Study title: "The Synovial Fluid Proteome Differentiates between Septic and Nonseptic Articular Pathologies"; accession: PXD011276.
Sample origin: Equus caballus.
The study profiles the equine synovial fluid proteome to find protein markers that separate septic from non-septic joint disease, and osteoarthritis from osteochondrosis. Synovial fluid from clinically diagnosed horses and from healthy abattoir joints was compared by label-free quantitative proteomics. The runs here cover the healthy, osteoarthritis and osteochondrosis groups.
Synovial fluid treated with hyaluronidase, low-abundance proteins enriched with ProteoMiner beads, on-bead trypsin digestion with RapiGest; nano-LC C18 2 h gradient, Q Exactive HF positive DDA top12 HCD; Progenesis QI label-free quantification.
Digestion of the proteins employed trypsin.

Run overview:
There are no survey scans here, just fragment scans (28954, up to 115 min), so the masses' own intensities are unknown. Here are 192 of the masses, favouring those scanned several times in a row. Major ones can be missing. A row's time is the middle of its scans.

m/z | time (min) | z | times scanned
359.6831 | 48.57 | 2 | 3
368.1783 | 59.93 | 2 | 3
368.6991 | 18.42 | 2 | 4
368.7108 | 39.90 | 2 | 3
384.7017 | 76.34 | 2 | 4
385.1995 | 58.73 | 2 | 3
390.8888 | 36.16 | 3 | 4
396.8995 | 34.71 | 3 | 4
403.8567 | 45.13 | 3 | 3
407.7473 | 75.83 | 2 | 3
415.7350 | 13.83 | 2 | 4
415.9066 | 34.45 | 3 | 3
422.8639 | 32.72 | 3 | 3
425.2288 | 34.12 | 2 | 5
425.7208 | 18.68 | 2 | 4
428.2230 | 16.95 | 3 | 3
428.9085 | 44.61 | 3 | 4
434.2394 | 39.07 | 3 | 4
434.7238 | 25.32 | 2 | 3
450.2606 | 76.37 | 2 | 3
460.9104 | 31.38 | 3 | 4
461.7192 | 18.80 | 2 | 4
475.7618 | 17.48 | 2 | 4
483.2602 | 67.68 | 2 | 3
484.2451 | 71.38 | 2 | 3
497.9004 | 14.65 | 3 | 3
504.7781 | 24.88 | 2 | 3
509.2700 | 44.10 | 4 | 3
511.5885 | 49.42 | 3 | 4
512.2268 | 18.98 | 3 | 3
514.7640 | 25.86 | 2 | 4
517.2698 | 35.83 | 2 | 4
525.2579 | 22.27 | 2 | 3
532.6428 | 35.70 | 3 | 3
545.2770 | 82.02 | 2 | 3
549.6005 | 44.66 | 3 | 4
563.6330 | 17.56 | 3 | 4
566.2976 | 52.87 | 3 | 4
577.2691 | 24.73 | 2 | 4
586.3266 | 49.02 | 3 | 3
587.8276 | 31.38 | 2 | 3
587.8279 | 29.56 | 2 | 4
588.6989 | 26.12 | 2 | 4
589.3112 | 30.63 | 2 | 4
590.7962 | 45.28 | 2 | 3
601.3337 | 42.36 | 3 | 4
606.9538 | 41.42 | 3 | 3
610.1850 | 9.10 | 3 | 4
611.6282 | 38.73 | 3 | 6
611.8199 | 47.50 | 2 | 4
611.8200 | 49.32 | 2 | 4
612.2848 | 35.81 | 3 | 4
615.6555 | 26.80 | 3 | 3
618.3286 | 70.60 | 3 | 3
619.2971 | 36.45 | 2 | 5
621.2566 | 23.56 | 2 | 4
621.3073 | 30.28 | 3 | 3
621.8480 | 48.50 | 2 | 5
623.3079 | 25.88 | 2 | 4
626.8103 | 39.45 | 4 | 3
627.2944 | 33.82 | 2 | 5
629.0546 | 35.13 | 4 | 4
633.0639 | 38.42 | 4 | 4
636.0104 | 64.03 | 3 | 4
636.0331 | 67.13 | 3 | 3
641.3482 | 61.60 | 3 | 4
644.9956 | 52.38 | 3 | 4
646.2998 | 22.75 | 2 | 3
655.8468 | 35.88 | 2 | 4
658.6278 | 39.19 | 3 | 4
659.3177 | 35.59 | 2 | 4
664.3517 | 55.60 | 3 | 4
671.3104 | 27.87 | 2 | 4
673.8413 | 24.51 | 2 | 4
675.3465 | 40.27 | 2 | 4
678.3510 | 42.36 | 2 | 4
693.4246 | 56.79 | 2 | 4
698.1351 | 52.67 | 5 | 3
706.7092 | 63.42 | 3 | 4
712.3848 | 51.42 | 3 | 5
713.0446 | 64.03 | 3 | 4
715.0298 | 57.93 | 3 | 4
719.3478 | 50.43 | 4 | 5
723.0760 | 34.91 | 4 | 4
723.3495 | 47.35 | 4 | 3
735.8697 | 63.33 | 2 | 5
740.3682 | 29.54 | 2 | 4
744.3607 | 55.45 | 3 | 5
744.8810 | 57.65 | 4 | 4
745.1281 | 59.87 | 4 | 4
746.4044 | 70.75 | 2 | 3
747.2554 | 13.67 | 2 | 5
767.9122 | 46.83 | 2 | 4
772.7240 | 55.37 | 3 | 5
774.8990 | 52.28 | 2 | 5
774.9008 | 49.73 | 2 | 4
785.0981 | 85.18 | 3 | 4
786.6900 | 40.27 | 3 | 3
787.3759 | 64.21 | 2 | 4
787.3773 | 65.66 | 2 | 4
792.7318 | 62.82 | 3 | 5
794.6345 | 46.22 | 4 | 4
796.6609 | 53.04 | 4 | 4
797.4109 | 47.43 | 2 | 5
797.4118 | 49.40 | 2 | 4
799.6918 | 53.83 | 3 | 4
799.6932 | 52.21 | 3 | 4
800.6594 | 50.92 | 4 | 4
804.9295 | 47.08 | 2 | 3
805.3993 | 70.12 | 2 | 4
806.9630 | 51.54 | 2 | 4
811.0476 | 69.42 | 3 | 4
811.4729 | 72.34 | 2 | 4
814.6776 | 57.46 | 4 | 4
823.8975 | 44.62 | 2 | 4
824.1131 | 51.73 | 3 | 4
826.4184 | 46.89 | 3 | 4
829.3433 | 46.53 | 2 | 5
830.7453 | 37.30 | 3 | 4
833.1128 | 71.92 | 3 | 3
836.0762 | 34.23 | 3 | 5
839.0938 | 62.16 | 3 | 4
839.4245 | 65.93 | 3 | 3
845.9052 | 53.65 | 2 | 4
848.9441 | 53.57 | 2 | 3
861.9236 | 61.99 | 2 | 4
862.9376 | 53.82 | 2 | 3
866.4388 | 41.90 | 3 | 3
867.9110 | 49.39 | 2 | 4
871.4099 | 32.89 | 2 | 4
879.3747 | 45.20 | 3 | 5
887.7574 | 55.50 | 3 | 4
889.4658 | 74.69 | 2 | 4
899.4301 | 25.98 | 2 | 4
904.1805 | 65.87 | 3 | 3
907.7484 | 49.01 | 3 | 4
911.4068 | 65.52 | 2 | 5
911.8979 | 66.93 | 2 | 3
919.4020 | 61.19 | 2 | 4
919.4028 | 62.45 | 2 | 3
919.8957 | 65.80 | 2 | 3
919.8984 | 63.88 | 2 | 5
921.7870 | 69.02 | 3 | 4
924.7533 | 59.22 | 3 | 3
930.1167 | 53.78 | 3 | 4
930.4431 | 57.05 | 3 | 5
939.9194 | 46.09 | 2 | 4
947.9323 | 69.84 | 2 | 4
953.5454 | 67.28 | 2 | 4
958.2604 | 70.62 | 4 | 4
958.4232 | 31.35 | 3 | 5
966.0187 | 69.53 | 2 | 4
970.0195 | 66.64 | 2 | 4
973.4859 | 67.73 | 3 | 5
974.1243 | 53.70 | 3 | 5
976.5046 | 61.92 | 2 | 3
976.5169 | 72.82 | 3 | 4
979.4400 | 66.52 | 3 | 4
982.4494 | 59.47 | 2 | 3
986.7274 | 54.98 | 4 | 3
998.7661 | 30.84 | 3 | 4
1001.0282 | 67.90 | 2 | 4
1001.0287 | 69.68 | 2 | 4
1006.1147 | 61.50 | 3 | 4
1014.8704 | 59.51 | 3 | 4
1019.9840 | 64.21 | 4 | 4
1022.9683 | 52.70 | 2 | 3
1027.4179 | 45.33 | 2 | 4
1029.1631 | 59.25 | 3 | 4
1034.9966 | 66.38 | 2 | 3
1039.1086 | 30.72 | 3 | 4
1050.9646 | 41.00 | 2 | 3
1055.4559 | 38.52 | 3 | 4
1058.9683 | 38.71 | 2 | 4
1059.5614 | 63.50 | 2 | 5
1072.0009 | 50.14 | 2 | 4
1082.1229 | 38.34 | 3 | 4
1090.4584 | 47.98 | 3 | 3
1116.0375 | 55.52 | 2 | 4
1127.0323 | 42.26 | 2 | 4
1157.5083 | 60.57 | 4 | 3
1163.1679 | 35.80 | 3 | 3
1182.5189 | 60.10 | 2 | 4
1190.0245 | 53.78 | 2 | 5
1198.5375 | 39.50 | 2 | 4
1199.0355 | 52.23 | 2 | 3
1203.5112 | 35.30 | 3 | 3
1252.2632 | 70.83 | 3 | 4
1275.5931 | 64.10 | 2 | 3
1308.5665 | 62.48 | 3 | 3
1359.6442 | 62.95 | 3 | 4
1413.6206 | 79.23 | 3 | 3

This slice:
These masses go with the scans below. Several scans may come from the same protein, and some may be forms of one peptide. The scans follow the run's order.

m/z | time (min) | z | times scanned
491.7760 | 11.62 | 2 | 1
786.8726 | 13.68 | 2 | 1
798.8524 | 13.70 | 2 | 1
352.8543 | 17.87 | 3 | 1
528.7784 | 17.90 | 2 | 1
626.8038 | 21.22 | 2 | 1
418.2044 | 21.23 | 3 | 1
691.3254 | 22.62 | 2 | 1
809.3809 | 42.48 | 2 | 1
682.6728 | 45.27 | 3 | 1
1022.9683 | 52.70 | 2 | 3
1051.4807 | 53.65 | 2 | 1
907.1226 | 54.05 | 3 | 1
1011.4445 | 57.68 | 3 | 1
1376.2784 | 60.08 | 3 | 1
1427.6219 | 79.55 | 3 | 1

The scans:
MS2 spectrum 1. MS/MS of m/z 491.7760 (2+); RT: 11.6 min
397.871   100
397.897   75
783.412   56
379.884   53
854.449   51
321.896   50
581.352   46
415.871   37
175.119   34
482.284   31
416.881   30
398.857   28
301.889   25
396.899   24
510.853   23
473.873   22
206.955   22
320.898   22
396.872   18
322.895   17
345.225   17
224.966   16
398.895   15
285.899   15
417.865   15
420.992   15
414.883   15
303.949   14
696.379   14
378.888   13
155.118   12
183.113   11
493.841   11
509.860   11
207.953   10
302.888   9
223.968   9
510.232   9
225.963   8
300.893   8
Match: KASDVHAVR
Certainty: secure
Close rivals: n/a
Assigned peaks: 175.119 y1 +R, 345.225 y3 +AV, 482.284 y4 +H, 581.352 y5 +V, 696.379 y6 +D, 783.412 y7 +S, 854.449 y8 +A, 183.113 b2-NH3

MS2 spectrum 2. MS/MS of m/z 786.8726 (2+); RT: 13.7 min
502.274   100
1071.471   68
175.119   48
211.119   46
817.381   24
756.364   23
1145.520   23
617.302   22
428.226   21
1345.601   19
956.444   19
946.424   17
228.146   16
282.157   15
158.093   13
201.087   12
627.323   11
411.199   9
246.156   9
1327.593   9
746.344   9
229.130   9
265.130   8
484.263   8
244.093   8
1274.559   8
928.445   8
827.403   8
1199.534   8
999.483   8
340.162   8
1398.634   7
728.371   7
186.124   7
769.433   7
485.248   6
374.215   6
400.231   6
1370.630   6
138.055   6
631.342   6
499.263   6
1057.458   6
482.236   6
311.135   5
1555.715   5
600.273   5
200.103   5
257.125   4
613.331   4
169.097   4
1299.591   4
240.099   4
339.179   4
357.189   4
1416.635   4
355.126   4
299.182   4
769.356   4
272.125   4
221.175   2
Match: ARAEAQEAEDQQAR
Certainty: secure
Close rivals: n/a
Assigned peaks: 175.119 y1 +R, 246.156 y2 +A, 374.215 y3 +Q, 502.274 y4 +Q, 617.302 y5 +D, 746.344 y6 +E, 817.381 y7 +A, 946.424 y8 +E, 1145.520 y10 +AQ, 1274.559 y11 +E, 1345.601 y12 +A, 228.146 b2 +AR, 299.182 b3 +A, 428.226 b4 +E, 499.263 b5 +A, 627.323 b6 +Q, 756.364 b7 +E, 827.403 b8 +A, 956.444 b9 +E, 1071.471 b10 +D, 1199.534 b11 +Q, 600.273 b11²⁺, 1327.593 b12 +Q, 1398.634 b13 +A, 158.093 y1-NH3, 229.130 y2-NH3, 357.189 y3-NH3, 484.263 y4-H2O, 485.248 y4-NH3, 1057.458 y9-NH3, 211.119 b2-NH3, 282.157 b3-NH3, 411.199 b4-NH3, 482.236 b5-NH3, 400.231 a4, 728.371 a7, 928.445 a9, 1299.591 a12, 1370.630 a13, 200.103 int. AQ, 201.087 int. AE, 244.093 int. DQ, 257.125 int. QQ, 272.125 int. AEA

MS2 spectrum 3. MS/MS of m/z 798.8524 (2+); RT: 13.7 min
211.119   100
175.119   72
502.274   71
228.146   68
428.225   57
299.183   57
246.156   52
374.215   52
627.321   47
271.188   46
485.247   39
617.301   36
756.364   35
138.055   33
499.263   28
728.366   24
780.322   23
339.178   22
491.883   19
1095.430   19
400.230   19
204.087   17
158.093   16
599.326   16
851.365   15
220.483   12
Relative to scan 2, this peptide measures about 23.96 Da heavier. Shared peaks include that scan's b4, b5, b6, y1, y2, y3, y4 and y5. Shifted by that mass: scan 2's b7 to 780.322, b8 to 851.365, b10 to 1095.430.
Match: ARAEAQEAEDQQAR and an aluminium ion in place of three protons (+23.958 Da), position not fixed by the fragments
Certainty: probable
Close rivals: n/a
Assigned peaks: 175.119 y1 +R, 246.156 y2 +A, 374.215 y3 +Q, 502.274 y4 +Q, 617.301 y5 +D, 228.146 b2 +AR, 299.183 b3 +A, 428.225 b4 +E, 499.263 b5 +A, 627.321 b6 +Q, 780.322 b7 +E[Cation:Al], 851.365 b8 +A, 1095.430 b10 +ED, 158.093 y1-NH3, 485.247 y4-NH3, 211.119 b2-NH3, 271.188 a3, 400.230 a4, 599.326 a6

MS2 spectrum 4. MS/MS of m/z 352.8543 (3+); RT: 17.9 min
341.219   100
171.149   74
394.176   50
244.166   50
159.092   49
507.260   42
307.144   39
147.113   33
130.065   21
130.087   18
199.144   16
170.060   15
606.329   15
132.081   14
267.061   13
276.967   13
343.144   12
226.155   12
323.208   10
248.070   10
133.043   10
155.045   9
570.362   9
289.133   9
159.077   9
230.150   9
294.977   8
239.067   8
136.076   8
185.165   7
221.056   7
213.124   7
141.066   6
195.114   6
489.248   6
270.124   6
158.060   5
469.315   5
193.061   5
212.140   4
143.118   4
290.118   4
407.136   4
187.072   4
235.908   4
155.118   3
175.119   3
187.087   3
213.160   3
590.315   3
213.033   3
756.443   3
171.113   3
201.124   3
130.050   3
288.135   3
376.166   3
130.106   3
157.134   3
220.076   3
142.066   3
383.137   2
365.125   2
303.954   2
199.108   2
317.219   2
Match: NGEWTKPPK
Certainty: secure
Close rivals: n/a
Assigned peaks: 147.113 y1 +K, 244.166 y2 +P, 341.219 y3 +P, 171.113 y3²⁺, 469.315 y4 +K, 570.362 y5 +T, 756.443 y6 +W, 130.087 y1-NH3, 226.155 y2-H2O, 323.208 y3-H2O, 155.045 b2-NH3, 159.092 immonium W

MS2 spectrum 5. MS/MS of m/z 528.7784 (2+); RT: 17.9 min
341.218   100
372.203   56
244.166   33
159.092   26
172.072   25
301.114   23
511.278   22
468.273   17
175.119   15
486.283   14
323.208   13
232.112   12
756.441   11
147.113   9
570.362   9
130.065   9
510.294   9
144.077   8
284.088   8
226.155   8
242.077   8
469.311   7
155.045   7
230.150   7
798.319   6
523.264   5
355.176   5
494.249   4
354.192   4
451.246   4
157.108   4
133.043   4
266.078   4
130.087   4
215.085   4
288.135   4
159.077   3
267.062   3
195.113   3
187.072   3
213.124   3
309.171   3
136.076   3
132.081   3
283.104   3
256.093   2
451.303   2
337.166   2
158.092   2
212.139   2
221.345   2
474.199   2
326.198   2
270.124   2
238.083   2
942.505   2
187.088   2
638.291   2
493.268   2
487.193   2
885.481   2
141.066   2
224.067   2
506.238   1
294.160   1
Same neutral mass as scan 4, in a different charge state and at about the same time. Recurring here: scan 4's y1, y2, y3, y4, y5 and y6.
Match: NGEWTKPPK
Certainty: secure
Close rivals: n/a
Assigned peaks: 147.113 y1 +K, 244.166 y2 +P, 341.218 y3 +P, 469.311 y4 +K, 570.362 y5 +T, 756.441 y6 +W, 885.481 y7 +E, 942.505 y8 +G, 172.072 b2 +NG, 301.114 b3 +E, 487.193 b4 +W, 130.087 y1-NH3, 226.155 y2-H2O, 323.208 y3-H2O, 451.303 y4-H2O, 155.045 b2-NH3, 283.104 b3-H2O, 284.088 b3-NH3, 144.077 a2, 159.077 int. GE-CO, 187.072 int. GE, 195.113 int. PP, 212.139 int. TK-H2O, 230.150 int. TK, 270.124 int. WT-H2O, 288.135 int. WT, 474.199 int. GEWT, 159.092 immonium W

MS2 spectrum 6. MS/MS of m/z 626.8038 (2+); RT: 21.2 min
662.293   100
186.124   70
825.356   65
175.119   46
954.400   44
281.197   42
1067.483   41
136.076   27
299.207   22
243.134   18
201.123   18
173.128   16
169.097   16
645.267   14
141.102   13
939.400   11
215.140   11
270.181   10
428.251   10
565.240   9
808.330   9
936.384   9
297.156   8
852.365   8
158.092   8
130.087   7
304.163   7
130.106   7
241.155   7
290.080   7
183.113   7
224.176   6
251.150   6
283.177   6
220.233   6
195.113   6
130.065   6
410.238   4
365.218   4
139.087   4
Match: GKLEYPTC[Carbamidomethyl]ER
Certainty: secure
Close rivals: n/a
Assigned peaks: 175.119 y1 +R, 304.163 y2 +E, 565.240 y4 +TC[Carbamidomethyl], 662.293 y5 +P, 825.356 y6 +Y, 954.400 y7 +E, 1067.483 y8 +L, 186.124 b2 +GK, 299.207 b3 +L, 428.251 b4 +E, 158.092 y1-NH3, 645.267 y5-NH3, 808.330 y6-NH3, 936.384 y7-H2O, 169.097 b2-NH3, 281.197 b3-H2O, 410.238 b4-H2O, 215.140 int. LE-CO, 243.134 int. LE, 290.080 int. C[Carbamidomethyl]E, 136.076 immonium Y

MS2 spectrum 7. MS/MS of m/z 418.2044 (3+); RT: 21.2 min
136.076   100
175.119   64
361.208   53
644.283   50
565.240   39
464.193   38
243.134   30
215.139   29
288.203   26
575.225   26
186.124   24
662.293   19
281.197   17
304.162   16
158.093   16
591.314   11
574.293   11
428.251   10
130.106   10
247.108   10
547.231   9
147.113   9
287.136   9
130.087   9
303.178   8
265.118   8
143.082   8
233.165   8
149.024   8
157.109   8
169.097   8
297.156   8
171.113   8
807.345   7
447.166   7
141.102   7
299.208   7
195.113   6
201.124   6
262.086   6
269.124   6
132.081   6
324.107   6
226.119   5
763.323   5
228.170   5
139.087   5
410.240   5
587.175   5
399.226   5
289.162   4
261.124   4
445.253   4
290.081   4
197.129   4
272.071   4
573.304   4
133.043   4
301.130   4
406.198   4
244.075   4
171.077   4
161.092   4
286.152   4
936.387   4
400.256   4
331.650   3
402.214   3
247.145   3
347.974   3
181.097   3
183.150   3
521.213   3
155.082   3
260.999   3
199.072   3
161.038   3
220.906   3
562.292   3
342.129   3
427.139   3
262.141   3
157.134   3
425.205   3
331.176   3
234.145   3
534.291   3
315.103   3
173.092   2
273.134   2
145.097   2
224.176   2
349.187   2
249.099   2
The same neutral mass as scan 6, in a different charge state and at about the same time. The peaks in common include scan 6's b2, b3, b4, y1, y2, y4 and y5.
Match: GKLEYPTC[Carbamidomethyl]ER
Certainty: secure
Close rivals: n/a
Assigned peaks: 175.119 y1 +R, 304.162 y2 +E, 464.193 y3 +C[Carbamidomethyl], 565.240 y4 +T, 662.293 y5 +P, 331.650 y5²⁺, 186.124 b2 +GK, 299.208 b3 +L, 428.251 b4 +E, 591.314 b5 +Y, 157.109 y1-H2O, 158.093 y1-NH3, 286.152 y2-H2O, 287.136 y2-NH3, 447.166 y3-NH3, 547.231 y4-H2O, 644.283 y5-H2O, 807.345 y6-H2O, 936.387 y7-H2O, 169.097 b2-NH3, 281.197 b3-H2O, 141.102 b3-H2O²⁺, 410.240 b4-H2O, 573.304 b5-H2O, 574.293 b5-NH3, 400.256 a4, 215.139 int. LE-CO, 243.134 int. LE, 244.075 int. TC[Carbamidomethyl]-H2O, 261.124 int. YP, 262.086 int. TC[Carbamidomethyl], 272.071 int. C[Carbamidomethyl]E-H2O, 290.081 int. C[Carbamidomethyl]E, 406.198 int. LEY, 534.291 int. KLEY, 133.043 immonium C(cam), 136.076 immonium Y

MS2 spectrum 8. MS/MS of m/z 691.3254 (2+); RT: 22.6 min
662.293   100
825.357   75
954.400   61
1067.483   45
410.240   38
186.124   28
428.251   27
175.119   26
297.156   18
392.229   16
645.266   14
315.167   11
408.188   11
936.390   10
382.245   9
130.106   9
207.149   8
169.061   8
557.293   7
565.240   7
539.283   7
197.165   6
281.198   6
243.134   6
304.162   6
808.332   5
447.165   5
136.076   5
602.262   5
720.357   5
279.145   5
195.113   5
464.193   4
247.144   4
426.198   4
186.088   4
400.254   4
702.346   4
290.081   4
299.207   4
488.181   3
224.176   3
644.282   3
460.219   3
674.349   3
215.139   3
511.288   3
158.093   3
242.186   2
Relative to scan 6, this peptide measures about 129.04 Da heavier. Recurring here: scan 6's y1, y2, y4, y5, y6, y7 and y8. Moved by the same mass: scan 6's b2 to 315.167 (b3 here), b3 to 428.251 (b4 here), b4 to 557.293 (b5 here).
Match: EGKLEYPTC[Carbamidomethyl]ER
Certainty: secure
Close rivals: n/a
Assigned peaks: 175.119 y1 +R, 304.162 y2 +E, 464.193 y3 +C[Carbamidomethyl], 565.240 y4 +T, 662.293 y5 +P, 825.357 y6 +Y, 954.400 y7 +E, 1067.483 y8 +L, 315.167 b3 +EGK, 428.251 b4 +L, 557.293 b5 +E, 720.357 b6 +Y, 158.093 y1-NH3, 447.165 y3-NH3, 644.282 y5-H2O, 645.266 y5-NH3, 808.332 y6-NH3, 936.390 y7-H2O, 169.061 b2-H2O, 297.156 b3-H2O, 410.240 b4-H2O, 539.283 b5-H2O, 702.346 b6-H2O, 400.254 a4, 186.124 int. GK, 215.139 int. LE-CO, 242.186 int. KL, 243.134 int. LE, 290.081 int. C[Carbamidomethyl]E, 299.207 int. GKL, 488.181 int. PTC[Carbamidomethyl]E, 136.076 immonium Y

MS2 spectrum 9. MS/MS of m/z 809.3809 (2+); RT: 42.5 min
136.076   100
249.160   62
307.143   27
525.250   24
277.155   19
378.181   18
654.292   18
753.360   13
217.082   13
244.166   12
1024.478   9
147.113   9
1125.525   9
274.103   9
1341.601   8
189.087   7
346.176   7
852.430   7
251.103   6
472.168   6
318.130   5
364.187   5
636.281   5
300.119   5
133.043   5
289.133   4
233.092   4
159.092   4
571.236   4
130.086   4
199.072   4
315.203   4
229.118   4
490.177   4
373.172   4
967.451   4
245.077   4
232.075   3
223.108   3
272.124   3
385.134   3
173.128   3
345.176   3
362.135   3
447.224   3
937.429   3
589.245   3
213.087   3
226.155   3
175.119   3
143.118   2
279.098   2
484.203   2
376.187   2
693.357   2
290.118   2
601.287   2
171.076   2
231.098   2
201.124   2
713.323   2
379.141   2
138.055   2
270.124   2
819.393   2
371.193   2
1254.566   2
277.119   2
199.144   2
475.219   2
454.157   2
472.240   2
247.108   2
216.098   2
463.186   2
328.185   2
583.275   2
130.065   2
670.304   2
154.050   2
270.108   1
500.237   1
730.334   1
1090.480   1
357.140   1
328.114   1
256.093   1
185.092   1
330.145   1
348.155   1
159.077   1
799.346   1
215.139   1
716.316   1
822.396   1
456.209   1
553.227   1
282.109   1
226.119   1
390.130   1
Match: LYSETGDVVEFAC[Carbamidomethyl]K
Certainty: secure
Close rivals: n/a
Assigned peaks: 147.113 y1 +K, 307.143 y2 +C[Carbamidomethyl], 378.181 y3 +A, 525.250 y4 +F, 654.292 y5 +E, 753.360 y6 +V, 852.430 y7 +V, 967.451 y8 +D, 1024.478 y9 +G, 1125.525 y10 +T, 1254.566 y11 +E, 1341.601 y12 +S, 277.155 b2 +LY, 364.187 b3 +S, 130.086 y1-NH3, 289.133 y2-H2O, 290.118 y2-NH3, 636.281 y5-H2O, 346.176 b3-H2O, 475.219 b4-H2O, 249.160 a2, 159.077 int. TG, 189.087 int. SE-CO, 199.072 int. SE-H2O, 199.144 int. VV, 201.124 int. VE-CO, 213.087 int. ET-H2O, 217.082 int. SE, 223.108 int. YS-CO, 229.118 int. VE, 231.098 int. ET, 232.075 int. AC[Carbamidomethyl], 233.092 int. YS-H2O, 251.103 int. YS, 256.093 int. TGD-H2O, 272.124 int. GDV, 274.103 int. TGD, 277.119 int. EF, 300.119 int. SET-H2O, 318.130 int. SET, 328.185 int. VVE, 330.145 int. EFA-H2O, 348.155 int. EFA, 371.193 int. GDVV, 373.172 int. TGDV, 376.187 int. VEF, 379.141 int. FAC[Carbamidomethyl], 447.224 int. VEFA, 133.043 immonium C(cam), 136.076 immonium Y

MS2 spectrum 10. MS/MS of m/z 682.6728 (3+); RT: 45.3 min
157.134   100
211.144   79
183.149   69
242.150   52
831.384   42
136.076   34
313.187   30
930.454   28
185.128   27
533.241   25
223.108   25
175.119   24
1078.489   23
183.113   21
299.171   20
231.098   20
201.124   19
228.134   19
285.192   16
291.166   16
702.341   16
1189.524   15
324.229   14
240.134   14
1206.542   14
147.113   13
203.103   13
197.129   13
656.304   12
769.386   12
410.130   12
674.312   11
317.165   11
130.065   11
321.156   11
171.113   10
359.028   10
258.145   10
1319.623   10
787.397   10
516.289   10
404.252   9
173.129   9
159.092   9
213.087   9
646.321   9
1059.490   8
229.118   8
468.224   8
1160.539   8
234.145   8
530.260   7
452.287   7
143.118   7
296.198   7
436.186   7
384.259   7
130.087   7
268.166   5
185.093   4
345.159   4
Match: EKGPDFLVTEVEN[Ammonia-loss]GGSLGSK
Certainty: favoured
Close rivals: n/a
Assigned peaks: 147.113 y1 +K, 234.145 y2 +S, 291.166 y3 +G, 404.252 y4 +L, 702.341 y8, 831.384 y9 +E, 930.454 y10 +V, 1059.490 y11 +E, 1160.539 y12 +T, 258.145 b2 +EK, 674.312 b6, 787.397 b7 +L, 130.087 y1-NH3, 240.134 b2-H2O, 656.304 b6-H2O, 769.386 b7-H2O, 646.321 a6

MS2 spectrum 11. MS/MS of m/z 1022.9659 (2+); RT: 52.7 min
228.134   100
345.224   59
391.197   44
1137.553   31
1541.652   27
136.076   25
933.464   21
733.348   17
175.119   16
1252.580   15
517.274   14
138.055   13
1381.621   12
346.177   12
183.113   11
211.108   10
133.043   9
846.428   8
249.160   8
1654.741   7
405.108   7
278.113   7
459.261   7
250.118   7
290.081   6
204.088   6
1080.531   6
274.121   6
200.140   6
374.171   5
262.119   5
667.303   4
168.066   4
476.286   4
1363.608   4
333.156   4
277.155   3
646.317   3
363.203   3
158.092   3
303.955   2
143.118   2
Match: LNYIC[Carbamidomethyl]EDGFSLSEGDGIR
Certainty: secure
Close rivals: n/a
Assigned peaks: 175.119 y1 +R, 345.224 y3 +GI, 517.274 y5 +GD, 646.317 y6 +E, 733.348 y7 +S, 846.428 y8 +L, 933.464 y9 +S, 1080.531 y10 +F, 1137.553 y11 +G, 1252.580 y12 +D, 1381.621 y13 +E, 1541.652 y14 +C[Carbamidomethyl], 1654.741 y15 +I, 228.134 b2 +LN, 391.197 b3 +Y, 158.092 y1-NH3, 1363.608 y13-H2O, 211.108 b2-NH3, 374.171 b3-NH3, 200.140 a2, 363.203 a3, 249.160 int. YI-CO, 250.118 int. NY-CO, 274.121 int. IC[Carbamidomethyl], 277.155 int. YI, 278.113 int. NY, 290.081 int. C[Carbamidomethyl]E, 405.108 int. C[Carbamidomethyl]ED, 133.043 immonium C(cam), 136.076 immonium Y

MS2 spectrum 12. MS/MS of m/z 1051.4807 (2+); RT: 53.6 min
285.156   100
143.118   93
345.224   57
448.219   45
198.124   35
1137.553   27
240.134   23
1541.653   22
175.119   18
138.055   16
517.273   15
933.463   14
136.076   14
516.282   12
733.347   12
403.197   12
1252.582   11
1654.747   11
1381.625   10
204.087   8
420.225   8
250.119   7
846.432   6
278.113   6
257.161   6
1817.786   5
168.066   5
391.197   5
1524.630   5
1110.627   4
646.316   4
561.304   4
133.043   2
Compared with scan 11, the neutral mass is about 57.03 Da heavier. Shared peaks include scan 11's y7, y8, y9, y11, y12, y13, y14 and y15. Shifted by that mass: scan 11's b2 to 285.156, b3 to 448.219.
Match: [Carbamidomethyl]-LNYIC[Carbamidomethyl]EDGFSLSEGDGIR
Certainty: favoured
Close rivals: n/a
Assigned peaks: 175.119 y1 +R, 345.224 y3 +GI, 517.273 y5 +GD, 646.316 y6 +E, 733.347 y7 +S, 846.432 y8 +L, 933.463 y9 +S, 1137.553 y11 +GF, 1252.582 y12 +D, 1381.625 y13 +E, 1541.653 y14 +C[Carbamidomethyl], 1654.747 y15 +I, 1817.786 y16 +Y, 285.156 b2 +[Carbamidomethyl]-LN, 448.219 b3 +Y, 561.304 b4 +I, 1524.630 y14-NH3, 143.118 a1, 257.161 a2, 420.225 a3, 250.119 int. NY-CO, 278.113 int. NY, 391.197 int. NYI, 133.043 immonium C(cam), 136.076 immonium Y

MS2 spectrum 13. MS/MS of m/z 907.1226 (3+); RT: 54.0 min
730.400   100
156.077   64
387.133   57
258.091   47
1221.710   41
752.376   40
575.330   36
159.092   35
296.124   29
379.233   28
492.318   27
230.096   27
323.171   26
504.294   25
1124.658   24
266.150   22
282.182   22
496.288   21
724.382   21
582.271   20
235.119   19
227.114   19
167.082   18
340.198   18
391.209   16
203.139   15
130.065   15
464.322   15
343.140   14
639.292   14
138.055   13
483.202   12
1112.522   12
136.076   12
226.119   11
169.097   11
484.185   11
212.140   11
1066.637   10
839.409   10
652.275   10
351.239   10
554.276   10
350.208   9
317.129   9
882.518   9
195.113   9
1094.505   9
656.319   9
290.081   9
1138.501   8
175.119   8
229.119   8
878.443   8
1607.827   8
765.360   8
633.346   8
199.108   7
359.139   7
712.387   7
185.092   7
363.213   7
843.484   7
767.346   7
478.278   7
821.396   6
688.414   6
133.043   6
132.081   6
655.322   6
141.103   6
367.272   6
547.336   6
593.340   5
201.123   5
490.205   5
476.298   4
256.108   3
Match: WSSPPQC[Carbamidomethyl]VGIPC[Carbamidomethyl]EPPALIPHGVLAH
Certainty: probable
Close rivals: n/a
Assigned peaks: 156.077 y1 +H, 227.114 y2 +A, 340.198 y3 +L, 496.288 y5 +GV, 633.346 y6 +H, 730.400 y7 +P, 843.484 y8 +I, 1124.658 y11 +PAL, 1221.710 y12 +P, 1607.827 y15 +PC[Carbamidomethyl]E, 1112.522 b10, 256.108 b2-H2O, 343.140 b3-H2O, 1094.505 b10-H2O, 266.150 int. PPA, 282.182 int. PAL, 317.129 int. C[Carbamidomethyl]VG, 323.171 int. PPQ, 379.233 int. PPAL, 387.133 int. PC[Carbamidomethyl]E, 391.209 int. PHGV, 483.202 int. PPQC[Carbamidomethyl], 484.185 int. PC[Carbamidomethyl]EP, 492.318 int. PPALI, 504.294 int. PHGVL, 575.330 int. PHGVLA, 582.271 int. PPQC[Carbamidomethyl]V, 639.292 int. PPQC[Carbamidomethyl]VG, 652.275 int. PC[Carbamidomethyl]EPPA, 655.322 int. PQC[Carbamidomethyl]VGI, 133.043 immonium C(cam), 159.092 immonium W

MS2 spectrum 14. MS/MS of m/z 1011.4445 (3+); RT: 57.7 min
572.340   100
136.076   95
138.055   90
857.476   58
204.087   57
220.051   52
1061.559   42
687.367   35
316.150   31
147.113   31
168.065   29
Match: LDSYQYGEEVM[Oxidation]YSC[Carbamidomethyl]TEGFGIDGPASIK
Certainty: uncertain
Close rivals: n/a
Assigned peaks: 147.113 y1 +K, 572.340 y6, 687.367 y7 +D, 857.476 y9 +GI, 1061.559 y11 +GF, 316.150 b3 +LDS, 136.076 immonium Y

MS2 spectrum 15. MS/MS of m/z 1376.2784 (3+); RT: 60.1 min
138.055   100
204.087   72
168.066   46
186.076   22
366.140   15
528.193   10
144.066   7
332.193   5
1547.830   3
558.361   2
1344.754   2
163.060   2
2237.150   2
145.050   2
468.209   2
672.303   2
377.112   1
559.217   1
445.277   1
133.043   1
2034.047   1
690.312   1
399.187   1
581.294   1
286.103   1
Match: TDC[Carbamidomethyl]LSLPVFNDTILIGQK plus an N-glycan near 2093 Da; its composition is open
Certainty: probable
Close rivals: n/a
Assigned peaks: 332.193 y3 +GQK, 445.277 y4 +I, 558.361 y5 +L, 1344.754 y12, 377.112 b3 +TDC[Carbamidomethyl], 690.312 b6 +LSL, 559.217 b5-H2O, 672.303 b6-H2O, 138.055 HexNAc fragment oxonium, 144.066 HexNAc fragment oxonium, 168.066 HexNAc-2H2O oxonium, 186.076 HexNAc-H2O oxonium, 204.087 HexNAc oxonium, 366.140 HexHexNAc oxonium, 528.193 Hex2HexNAc oxonium, 2034.047 Y0, 2237.150 Y1, 133.043 immonium C(cam)

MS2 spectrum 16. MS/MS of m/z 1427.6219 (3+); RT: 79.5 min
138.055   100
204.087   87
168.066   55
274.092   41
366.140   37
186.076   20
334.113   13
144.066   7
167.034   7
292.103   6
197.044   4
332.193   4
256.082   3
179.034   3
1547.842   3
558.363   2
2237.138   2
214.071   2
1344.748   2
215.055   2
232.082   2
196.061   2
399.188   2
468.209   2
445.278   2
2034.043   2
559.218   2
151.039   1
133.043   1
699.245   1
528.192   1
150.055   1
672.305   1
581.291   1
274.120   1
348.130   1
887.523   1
Match: TDC[Carbamidomethyl]LSLPVFN[Glycan:HexNAc5Hex4NeuAc2]DTILIGQK with an M+1 precursor
Certainty: probable
Close rivals: n/a
Assigned peaks: 332.193 y3 +GQK, 445.278 y4 +I, 558.363 y5 +L, 887.523 y8 +DTI, 1344.748 y12, 559.218 b5-H2O, 672.305 b6-H2O, 138.055 HexNAc fragment oxonium, 144.066 HexNAc fragment oxonium, 168.066 HexNAc-2H2O oxonium, 186.076 HexNAc-H2O oxonium, 204.087 HexNAc oxonium, 274.092 NeuAc-H2O oxonium, 292.103 NeuAc oxonium, 366.140 HexHexNAc oxonium, 528.192 Hex2HexNAc oxonium, 2034.043 Y0, 2237.138 Y1, 274.120 int. C[Carbamidomethyl]L, 133.043 immonium C(cam)

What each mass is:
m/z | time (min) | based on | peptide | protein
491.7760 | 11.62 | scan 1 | KASDVHAVR | PKM
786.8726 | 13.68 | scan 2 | ARAEAQEAEDQQAR | PCSK1N
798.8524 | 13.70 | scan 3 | ARAEAQEAEDQQAR and an aluminium ion in place of three protons (+23.958 Da), position not fixed by the fragments | PCSK1N
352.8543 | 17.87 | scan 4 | NGEWTKPPK | CFH
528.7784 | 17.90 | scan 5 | NGEWTKPPK | CFH
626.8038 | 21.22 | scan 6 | GKLEYPTC[Carbamidomethyl]ER | CFH
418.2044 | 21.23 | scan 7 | GKLEYPTC[Carbamidomethyl]ER | CFH
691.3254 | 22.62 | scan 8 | EGKLEYPTC[Carbamidomethyl]ER | CFH
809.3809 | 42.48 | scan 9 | LYSETGDVVEFAC[Carbamidomethyl]K | CFH
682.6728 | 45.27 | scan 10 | EKGPDFLVTEVEN[Ammonia-loss]GGSLGSK (uncertain) | PKM, if the peptide is right
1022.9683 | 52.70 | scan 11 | LNYIC[Carbamidomethyl]EDGFSLSEGDGIR | CFH
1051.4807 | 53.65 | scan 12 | [Carbamidomethyl]-LNYIC[Carbamidomethyl]EDGFSLSEGDGIR (uncertain) | CFH, if the peptide is right
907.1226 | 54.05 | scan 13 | WSSPPQC[Carbamidomethyl]VGIPC[Carbamidomethyl]EPPALIPHGVLAH | CFH
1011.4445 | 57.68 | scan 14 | LDSYQYGEEVM[Oxidation]YSC[Carbamidomethyl]TEGFGIDGPASIK (uncertain) | CFH, if the peptide is right
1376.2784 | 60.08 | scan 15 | TDC[Carbamidomethyl]LSLPVFNDTILIGQK carrying about 2093 Da of N-glycan of unsettled composition | CFH
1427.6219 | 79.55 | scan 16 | TDC[Carbamidomethyl]LSLPVFN[Glycan:HexNAc5Hex4NeuAc2]DTILIGQK with an M+1 precursor | CFH

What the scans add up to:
- Scans 4, 5, 6, 7, 8, 9, 11, 13, 15 and 16: 7 peptides of Complement factor H (CFH, F7E3H8). These scans cover residues 911-928, 934-958, 1001-1018, 1109-1117, 1144-1157 and 1175-1185 of its 1192 residues. Scans 12 and 14 may belong here too.